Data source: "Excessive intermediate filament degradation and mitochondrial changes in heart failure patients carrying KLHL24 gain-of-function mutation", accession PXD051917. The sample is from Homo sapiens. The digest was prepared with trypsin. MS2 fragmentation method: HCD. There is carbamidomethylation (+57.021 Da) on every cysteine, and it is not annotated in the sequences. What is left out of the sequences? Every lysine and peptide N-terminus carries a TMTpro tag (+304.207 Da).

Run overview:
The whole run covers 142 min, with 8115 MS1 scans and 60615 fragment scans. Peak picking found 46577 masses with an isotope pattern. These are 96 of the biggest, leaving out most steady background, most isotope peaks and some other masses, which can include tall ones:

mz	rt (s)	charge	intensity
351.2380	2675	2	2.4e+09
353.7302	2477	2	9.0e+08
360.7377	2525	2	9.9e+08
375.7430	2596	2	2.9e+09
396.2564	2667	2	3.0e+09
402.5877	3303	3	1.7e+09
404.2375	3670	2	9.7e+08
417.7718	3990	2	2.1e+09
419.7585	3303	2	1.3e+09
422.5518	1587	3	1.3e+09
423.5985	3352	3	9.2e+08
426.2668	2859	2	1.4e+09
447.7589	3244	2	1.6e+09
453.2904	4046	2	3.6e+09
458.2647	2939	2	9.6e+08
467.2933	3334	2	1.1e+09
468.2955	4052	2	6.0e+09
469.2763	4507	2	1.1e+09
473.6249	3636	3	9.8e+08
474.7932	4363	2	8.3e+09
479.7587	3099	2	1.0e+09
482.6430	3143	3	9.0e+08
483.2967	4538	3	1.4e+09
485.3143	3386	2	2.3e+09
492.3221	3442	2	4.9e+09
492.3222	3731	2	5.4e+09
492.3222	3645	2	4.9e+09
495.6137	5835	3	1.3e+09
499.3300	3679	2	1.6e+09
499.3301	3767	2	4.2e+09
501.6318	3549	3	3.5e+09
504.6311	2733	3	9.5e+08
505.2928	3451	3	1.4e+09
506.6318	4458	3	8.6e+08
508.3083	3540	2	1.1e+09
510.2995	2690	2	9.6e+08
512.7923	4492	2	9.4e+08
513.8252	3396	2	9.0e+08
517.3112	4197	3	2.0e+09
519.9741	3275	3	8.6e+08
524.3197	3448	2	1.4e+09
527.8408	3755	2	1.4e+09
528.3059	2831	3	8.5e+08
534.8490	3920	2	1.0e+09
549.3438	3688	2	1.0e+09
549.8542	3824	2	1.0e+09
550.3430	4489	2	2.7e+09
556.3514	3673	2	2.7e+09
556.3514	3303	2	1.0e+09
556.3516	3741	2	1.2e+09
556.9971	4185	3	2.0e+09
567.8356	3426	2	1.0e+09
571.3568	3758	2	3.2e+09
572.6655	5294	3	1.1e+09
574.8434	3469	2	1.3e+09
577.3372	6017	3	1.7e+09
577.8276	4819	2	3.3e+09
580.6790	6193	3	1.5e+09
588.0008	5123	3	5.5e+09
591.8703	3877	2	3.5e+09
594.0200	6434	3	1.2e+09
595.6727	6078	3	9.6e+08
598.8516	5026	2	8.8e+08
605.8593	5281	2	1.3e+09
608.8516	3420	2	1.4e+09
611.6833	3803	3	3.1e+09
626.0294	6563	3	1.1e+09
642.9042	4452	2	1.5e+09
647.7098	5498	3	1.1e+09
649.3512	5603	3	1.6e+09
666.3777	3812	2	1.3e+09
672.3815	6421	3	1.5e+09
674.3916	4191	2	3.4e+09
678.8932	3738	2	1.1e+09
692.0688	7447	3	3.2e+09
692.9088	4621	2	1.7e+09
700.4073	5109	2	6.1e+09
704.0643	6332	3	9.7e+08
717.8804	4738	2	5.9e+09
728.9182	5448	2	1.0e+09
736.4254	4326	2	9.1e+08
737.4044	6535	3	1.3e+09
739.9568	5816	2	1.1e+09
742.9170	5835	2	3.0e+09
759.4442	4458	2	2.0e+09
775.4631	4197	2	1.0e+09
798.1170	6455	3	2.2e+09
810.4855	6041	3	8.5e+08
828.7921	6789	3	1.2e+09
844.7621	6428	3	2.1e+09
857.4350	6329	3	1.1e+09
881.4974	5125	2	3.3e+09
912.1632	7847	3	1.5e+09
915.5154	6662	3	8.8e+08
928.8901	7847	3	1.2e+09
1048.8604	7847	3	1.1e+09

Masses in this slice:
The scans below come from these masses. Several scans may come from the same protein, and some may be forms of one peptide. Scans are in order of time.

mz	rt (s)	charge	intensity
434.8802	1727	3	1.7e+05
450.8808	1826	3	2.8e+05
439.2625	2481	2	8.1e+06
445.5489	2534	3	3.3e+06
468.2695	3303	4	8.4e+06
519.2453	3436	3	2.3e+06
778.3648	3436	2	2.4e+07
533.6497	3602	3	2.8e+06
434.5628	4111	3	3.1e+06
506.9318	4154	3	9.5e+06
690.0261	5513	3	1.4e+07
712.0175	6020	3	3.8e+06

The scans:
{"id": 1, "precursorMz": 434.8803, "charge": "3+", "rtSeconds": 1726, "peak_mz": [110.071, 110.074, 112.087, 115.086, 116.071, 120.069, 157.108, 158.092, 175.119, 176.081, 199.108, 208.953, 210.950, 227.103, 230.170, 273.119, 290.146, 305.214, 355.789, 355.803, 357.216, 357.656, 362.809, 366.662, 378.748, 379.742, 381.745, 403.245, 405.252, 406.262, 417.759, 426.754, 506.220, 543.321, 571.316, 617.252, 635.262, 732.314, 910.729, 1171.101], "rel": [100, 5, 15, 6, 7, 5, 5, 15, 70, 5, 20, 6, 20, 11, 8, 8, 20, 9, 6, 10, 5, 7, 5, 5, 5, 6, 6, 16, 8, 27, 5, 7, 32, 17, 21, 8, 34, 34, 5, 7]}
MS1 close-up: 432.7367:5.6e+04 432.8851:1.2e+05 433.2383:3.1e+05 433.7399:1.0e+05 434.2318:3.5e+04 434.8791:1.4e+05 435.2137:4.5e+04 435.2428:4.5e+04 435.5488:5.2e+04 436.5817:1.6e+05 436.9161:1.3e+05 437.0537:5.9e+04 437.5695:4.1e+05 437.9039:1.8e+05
Ion assignments: 175.119: y1 | 290.146: y2 | 506.220: y4 | 635.262: y5 | 732.314: y6 | 366.662: y6 2+ | 571.316: b2 | 157.108: y1-H2O | 158.092: y1-NH3 | 273.119: y2-NH3 | 617.252: y5-H2O | 357.656: y6-H2O 2+ | 406.262: a1 | 543.321: a2 | 199.108: internal PE-CO | 227.103: internal PE | 110.071: immonium H | 112.087: immonium R-NH3 | 305.214: cleaved tag
Possible peptides:
#1 EHPESEDR, 99%

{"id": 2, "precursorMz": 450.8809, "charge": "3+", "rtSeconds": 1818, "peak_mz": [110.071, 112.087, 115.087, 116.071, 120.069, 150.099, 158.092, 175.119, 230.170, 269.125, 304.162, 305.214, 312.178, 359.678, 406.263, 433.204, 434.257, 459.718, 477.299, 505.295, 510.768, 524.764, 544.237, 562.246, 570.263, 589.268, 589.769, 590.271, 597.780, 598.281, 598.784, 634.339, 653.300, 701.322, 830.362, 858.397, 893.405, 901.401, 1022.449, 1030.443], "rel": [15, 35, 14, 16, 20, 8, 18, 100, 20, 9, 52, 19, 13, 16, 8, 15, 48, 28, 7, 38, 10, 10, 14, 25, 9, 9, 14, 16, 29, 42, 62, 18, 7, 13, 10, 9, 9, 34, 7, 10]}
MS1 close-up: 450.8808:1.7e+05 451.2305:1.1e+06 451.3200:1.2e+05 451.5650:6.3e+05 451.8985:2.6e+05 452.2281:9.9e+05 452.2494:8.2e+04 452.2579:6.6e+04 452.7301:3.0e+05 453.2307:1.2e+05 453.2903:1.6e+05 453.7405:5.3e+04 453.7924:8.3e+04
Ion assignments: 175.119: y1 | 312.178: y2 | 570.263: y4 | 434.257: b1 | 505.295: b2 | 634.339: b3 | 158.092: y1-NH3 | 653.300: y5-CH4SO | 406.263: a1 | 477.299: a2 | 110.071: immonium H | 112.087: immonium R-NH3 | 305.214: cleaved tag
Possible peptides:
#1 EAEM(ox)EEHR, 99%

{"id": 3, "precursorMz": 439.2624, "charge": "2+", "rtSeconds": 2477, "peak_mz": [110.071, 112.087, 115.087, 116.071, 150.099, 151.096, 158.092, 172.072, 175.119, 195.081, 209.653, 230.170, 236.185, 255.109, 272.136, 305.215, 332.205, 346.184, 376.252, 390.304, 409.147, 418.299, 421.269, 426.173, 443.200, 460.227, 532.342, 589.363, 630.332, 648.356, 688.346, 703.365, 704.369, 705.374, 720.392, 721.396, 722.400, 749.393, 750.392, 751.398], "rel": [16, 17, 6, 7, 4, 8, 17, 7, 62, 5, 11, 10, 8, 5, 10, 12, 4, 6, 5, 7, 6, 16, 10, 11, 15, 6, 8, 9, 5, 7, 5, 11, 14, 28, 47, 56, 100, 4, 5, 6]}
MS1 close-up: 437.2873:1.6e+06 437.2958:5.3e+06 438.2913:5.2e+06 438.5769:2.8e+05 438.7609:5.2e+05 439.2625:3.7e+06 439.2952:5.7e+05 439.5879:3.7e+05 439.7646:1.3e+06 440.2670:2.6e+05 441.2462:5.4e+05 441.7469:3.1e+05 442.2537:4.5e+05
Ion assignments: 175.119: y1 | 346.184: y4 | 460.227: y6 | 418.299: b1 | 532.342: b3 | 589.363: b4 | 158.092: y1-NH3 | 272.136: y3-NH3 | 443.200: y6-NH3 | 390.304: a1 | 172.072: internal GGG | 112.087: immonium R-NH3 | 305.215: cleaved tag
Possible peptides:
#1 LGGGGGR, 30%

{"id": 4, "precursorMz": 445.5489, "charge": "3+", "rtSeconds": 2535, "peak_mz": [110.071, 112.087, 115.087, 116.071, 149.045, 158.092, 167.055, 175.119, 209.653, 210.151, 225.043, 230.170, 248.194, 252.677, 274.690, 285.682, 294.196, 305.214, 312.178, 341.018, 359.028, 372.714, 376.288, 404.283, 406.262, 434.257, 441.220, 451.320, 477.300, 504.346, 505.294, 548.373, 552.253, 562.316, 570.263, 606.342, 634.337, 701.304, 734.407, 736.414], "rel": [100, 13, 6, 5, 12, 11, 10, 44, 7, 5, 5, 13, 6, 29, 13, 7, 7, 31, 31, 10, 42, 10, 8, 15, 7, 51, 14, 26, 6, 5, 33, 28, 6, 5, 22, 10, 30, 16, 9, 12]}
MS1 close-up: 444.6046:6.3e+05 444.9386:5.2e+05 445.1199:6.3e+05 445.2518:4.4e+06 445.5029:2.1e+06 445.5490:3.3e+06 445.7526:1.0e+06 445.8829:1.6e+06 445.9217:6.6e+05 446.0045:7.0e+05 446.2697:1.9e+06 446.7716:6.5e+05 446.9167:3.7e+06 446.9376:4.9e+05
Compared with scan 2, this peptide measures about 16.00 Da lighter. Recurring here: scan 2's b1, b2, b3, y1, y2 and y4.
Ion assignments: 175.119: y1 | 312.178: y2 | 441.220: y3 | 570.263: y4 | 701.304: y5 | 434.257: b1 | 505.294: b2 | 634.337: b3 | 158.092: y1-NH3 | 552.253: y4-H2O | 406.262: a1 | 477.300: a2 | 606.342: a3 | 110.071: immonium H | 112.087: immonium R-NH3 | 305.214: cleaved tag
Possible peptides:
#1 EAEMEEHR, 99%

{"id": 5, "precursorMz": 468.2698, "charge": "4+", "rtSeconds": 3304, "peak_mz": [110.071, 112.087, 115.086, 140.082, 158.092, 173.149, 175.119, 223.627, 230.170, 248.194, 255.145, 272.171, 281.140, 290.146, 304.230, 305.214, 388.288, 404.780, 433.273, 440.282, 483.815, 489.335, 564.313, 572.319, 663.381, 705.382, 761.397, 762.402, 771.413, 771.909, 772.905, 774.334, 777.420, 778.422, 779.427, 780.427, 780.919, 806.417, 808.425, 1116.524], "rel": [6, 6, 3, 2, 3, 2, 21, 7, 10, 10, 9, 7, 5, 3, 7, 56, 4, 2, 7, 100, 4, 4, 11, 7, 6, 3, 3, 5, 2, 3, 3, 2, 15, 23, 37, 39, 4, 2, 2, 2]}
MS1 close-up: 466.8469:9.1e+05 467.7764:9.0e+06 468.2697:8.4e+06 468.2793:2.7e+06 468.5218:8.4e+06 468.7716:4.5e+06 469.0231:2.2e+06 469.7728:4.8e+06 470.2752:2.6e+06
Ion assignments: 175.119: y1 | 290.146: y2 | 223.627: y3 2+ | 281.140: y4 2+ | 404.780: b2 2+ | 483.815: b4 2+ | 158.092: y1-NH3 | 774.334: y6-NH3 | 1116.524: y10-NH3 | 112.087: immonium R-NH3 | 305.214: cleaved tag
Possible peptides:
#1 KAASLTEDRDR, 90%

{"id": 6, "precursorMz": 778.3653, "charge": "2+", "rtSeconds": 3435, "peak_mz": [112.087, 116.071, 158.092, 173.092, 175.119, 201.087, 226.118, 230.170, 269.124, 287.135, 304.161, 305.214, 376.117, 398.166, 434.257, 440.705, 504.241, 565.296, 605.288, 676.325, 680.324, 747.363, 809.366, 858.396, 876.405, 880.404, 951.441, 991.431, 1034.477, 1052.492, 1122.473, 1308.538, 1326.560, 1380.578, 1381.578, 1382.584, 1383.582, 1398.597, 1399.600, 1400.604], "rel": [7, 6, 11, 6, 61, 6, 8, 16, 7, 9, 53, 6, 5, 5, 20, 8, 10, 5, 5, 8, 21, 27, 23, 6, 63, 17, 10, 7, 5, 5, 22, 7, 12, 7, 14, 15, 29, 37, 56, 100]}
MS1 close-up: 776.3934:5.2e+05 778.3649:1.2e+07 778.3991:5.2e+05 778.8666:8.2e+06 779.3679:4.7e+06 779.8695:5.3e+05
Ion assignments: 175.119: y1 | 304.161: y2 | 504.241: y4 | 605.288: y5 | 676.325: y6 | 747.363: y7 | 876.405: y8 | 991.431: y9 | 1122.473: y10 | 434.257: b1 | 565.296: b2 | 680.324: b3 | 809.366: b4 | 880.404: b5 | 951.441: b6 | 1052.492: b7 | 158.092: y1-NH3 | 287.135: y2-NH3 | 858.396: y8-H2O | 1034.477: b7-H2O | 173.092: internal AT | 201.087: internal EA | 376.117: internal MDE | 112.087: immonium R-NH3 | 305.214: cleaved tag
Possible peptides:
#1 EMDEAATAEER, 99%

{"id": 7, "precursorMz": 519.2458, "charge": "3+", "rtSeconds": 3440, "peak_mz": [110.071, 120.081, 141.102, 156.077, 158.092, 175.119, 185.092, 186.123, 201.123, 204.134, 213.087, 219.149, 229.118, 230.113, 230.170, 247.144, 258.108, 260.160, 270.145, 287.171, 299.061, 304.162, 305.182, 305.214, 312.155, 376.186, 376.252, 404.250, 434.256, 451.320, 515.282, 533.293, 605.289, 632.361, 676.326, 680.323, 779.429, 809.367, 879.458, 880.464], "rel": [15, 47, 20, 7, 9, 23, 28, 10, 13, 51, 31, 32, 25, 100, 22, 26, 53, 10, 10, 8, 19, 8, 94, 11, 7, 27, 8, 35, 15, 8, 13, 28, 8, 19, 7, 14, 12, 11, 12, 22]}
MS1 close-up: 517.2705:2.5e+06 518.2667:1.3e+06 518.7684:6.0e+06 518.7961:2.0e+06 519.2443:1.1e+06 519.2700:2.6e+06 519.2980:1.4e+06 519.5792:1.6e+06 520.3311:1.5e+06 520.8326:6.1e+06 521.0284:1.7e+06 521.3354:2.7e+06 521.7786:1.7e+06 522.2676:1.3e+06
Same neutral mass as scan 6, at another charge and at about the same time. Recurring here: scan 6's b1, b3, b4, y1, y2, y5 and y6.
Ion assignments: 175.119: y1 | 304.162: y2 | 605.289: y5 | 676.326: y6 | 434.256: b1 | 680.323: b3 | 809.367: b4 | 158.092: y1-NH3 | 305.214: cleaved tag
Possible peptides:
#1 EMDEAATAEER, 90%

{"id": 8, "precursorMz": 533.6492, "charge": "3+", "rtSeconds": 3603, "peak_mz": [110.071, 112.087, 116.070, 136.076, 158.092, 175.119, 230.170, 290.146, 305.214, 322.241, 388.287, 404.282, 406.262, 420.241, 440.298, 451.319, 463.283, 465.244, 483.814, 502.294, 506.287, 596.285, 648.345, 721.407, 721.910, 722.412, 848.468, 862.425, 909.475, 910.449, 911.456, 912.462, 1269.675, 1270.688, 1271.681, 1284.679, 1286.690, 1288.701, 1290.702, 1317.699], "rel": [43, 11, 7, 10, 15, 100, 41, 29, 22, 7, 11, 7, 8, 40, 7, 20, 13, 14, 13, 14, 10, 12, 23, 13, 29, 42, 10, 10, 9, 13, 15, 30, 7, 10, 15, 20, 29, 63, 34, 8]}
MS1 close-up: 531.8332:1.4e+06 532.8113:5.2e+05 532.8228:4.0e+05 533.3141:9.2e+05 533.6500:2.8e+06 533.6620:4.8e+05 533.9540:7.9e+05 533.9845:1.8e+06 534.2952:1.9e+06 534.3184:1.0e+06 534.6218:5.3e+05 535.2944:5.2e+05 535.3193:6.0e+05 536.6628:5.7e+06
Compared with scan 5, the neutral mass is about 271.12 Da lighter. The peaks in common include that scan's b4 2+, y1 and y2.
Ion assignments: 175.119: y1 | 290.146: y2 | 862.425: y8 | 440.298: b3 2+ | 483.814: b4 2+ | 158.092: y1-NH3 | 112.087: immonium R-NH3 | 305.214: cleaved tag
Possible peptides:
#1 KAASLTEDR, 99%

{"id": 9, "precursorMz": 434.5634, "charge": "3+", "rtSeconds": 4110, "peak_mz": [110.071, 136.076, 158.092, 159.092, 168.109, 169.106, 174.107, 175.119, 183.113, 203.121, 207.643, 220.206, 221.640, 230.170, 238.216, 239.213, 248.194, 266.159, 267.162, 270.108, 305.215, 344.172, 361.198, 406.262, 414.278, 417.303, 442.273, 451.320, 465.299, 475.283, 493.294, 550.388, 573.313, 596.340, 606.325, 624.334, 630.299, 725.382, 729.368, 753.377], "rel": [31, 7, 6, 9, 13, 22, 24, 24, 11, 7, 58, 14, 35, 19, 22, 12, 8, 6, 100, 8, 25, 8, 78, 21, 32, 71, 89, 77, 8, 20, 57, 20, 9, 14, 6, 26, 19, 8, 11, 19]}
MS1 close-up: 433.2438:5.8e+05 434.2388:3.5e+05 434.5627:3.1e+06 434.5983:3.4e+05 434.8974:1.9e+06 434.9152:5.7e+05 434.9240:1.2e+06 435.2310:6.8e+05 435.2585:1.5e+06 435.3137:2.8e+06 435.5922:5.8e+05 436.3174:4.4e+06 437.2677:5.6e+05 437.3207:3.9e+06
Ion assignments: 175.119: y1 | 361.198: y2 | 630.299: y5 | 729.368: y6 | 442.273: b1 | 221.640: b1 2+ | 573.313: b2 | 158.092: y1-NH3 | 344.172: y2-NH3 | 414.278: a1 | 270.108: internal GPD | 110.071: immonium H | 159.092: immonium W | 305.215: cleaved tag
Possible peptides:
#1 HMVGPDWR, 99%

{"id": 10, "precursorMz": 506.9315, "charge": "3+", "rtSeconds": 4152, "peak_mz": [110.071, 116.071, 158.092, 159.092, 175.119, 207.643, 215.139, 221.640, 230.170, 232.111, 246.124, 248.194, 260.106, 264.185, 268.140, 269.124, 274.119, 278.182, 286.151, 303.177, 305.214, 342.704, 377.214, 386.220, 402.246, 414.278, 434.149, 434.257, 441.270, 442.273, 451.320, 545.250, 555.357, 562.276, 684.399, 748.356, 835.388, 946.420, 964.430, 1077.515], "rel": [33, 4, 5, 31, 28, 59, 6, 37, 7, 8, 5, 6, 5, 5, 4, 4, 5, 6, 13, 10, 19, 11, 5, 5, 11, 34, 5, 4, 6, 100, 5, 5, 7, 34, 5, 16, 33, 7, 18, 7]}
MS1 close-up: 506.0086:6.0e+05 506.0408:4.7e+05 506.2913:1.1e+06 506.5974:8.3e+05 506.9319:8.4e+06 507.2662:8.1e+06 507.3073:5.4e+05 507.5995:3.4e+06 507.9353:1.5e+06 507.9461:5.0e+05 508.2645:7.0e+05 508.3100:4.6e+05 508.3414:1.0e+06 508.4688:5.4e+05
Ion assignments: 175.119: y1 | 303.177: y2 | 402.246: y3 | 562.276: y4 | 748.356: y5 | 835.388: y6 | 964.430: y7 | 1077.515: y8 | 442.273: b1 | 221.640: b1 2+ | 555.357: b2 | 278.182: b2 2+ | 684.399: b3 | 342.704: b3 2+ | 386.220: b4 2+ | 158.092: y1-NH3 | 286.151: y2-NH3 | 545.250: y4-NH3 | 946.420: y7-H2O | 377.214: b4-H2O 2+ | 414.278: a1 | 232.111: internal CV-CO | 246.124: internal SW-CO | 260.106: internal CV | 274.119: internal SW | 434.149: internal SWC | 110.071: immonium H | 159.092: immonium W | 305.214: cleaved tag
Possible peptides:
#1 HLESWCVQR, 99%

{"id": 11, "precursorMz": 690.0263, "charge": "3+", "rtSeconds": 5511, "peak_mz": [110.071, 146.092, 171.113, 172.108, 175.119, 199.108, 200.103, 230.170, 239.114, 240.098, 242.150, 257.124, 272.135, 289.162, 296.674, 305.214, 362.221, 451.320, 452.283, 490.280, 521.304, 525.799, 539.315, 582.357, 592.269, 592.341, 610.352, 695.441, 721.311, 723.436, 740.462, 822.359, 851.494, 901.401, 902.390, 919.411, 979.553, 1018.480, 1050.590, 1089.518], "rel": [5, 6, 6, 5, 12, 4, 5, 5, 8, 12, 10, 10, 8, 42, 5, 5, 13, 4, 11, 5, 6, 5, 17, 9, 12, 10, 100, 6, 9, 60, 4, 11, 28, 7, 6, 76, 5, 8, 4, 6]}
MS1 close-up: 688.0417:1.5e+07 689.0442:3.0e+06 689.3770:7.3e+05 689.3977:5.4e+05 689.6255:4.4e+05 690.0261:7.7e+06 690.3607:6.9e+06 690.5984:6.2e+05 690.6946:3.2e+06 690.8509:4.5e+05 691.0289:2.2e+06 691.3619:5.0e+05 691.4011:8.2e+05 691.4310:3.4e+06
Ion assignments: 175.119: y1 | 289.162: y2 | 592.269: y5 | 721.311: y6 | 822.359: y7 | 919.411: y8 | 1018.480: y9 | 1089.518: y10 | 452.283: b1 | 539.315: b2 | 610.352: b3 | 723.436: b4 | 851.494: b5 | 979.553: b6 | 1050.590: b7 | 272.135: y2-NH3 | 901.401: y8-H2O | 902.390: y8-NH3 | 521.304: b2-H2O | 592.341: b3-H2O | 582.357: a3 | 695.441: a4 | 171.113: internal AV | 172.108: internal QA-CO | 199.108: internal PT | 200.103: internal QA | 242.150: internal LQ | 257.124: internal QQ | 305.214: cleaved tag
Possible peptides:
#1 FSALQQAVPTESTDNR, 99%

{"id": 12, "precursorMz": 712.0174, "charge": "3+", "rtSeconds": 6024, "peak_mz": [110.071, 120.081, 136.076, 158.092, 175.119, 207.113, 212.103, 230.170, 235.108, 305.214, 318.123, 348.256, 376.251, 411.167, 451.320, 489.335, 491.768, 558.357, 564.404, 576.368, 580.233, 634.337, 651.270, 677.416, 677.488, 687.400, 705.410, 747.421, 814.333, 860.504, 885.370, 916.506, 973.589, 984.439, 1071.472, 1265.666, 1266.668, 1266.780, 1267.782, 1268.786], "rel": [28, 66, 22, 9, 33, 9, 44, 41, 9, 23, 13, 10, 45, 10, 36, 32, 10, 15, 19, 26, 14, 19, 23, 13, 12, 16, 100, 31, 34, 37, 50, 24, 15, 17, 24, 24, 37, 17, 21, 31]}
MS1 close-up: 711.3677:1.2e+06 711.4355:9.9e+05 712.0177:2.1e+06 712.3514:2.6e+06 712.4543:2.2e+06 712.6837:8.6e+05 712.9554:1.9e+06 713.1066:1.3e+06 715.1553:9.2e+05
Ion assignments: 175.119: y1 | 580.233: y4 | 651.270: y5 | 814.333: y6 | 885.370: y7 | 984.439: y8 | 1071.472: y9 | 376.251: b1 | 489.335: b2 | 576.368: b3 | 705.410: b4 | 916.506: b6 | 158.092: y1-NH3 | 318.123: y2-NH3 | 558.357: b3-H2O | 687.400: b4-H2O | 348.256: a1 | 677.416: a4 | 207.113: internal FS-CO | 212.103: internal PN | 235.108: internal FS | 120.081: immonium F | 136.076: immonium Y | 305.214: cleaved tag
Possible peptides:
#1 AISEPNFSVAYANMCR, 99%

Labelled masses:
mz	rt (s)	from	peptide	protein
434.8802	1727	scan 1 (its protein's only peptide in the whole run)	EHPESEDR	PDP2 (rests on one peptide)
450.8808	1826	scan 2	EAEM(ox)EEHR	EIF4G1
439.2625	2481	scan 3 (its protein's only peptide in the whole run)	LGGGGGR (only a guess)	MAN1A1 (or a close relative), if the peptide is right (rests on one peptide)
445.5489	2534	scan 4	EAEMEEHR	EIF4G1
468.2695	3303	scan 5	KAASLTEDRDR	EIF4G1
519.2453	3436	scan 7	EMDEAATAEER	EIF4G1
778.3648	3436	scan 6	EMDEAATAEER	EIF4G1
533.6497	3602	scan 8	KAASLTEDR	EIF4G1
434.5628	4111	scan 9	HMVGPDWR	NT5DC2
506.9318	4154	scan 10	HLESWCVQR	NDUFB9
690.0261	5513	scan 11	FSALQQAVPTESTDNR	EIF4G1
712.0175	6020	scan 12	AISEPNFSVAYANMCR	EIF4G1

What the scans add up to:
- Scans 2, 4, 5, 6, 7, 8, 11 and 12: 6 peptides of Eukaryotic translation initiation factor 4 gamma 1 (EIF4G1, Q04637). These scans cover residues 805-820, 867-877, 1008-1015, 1123-1138 and 1206-1216 of its 1599 residues.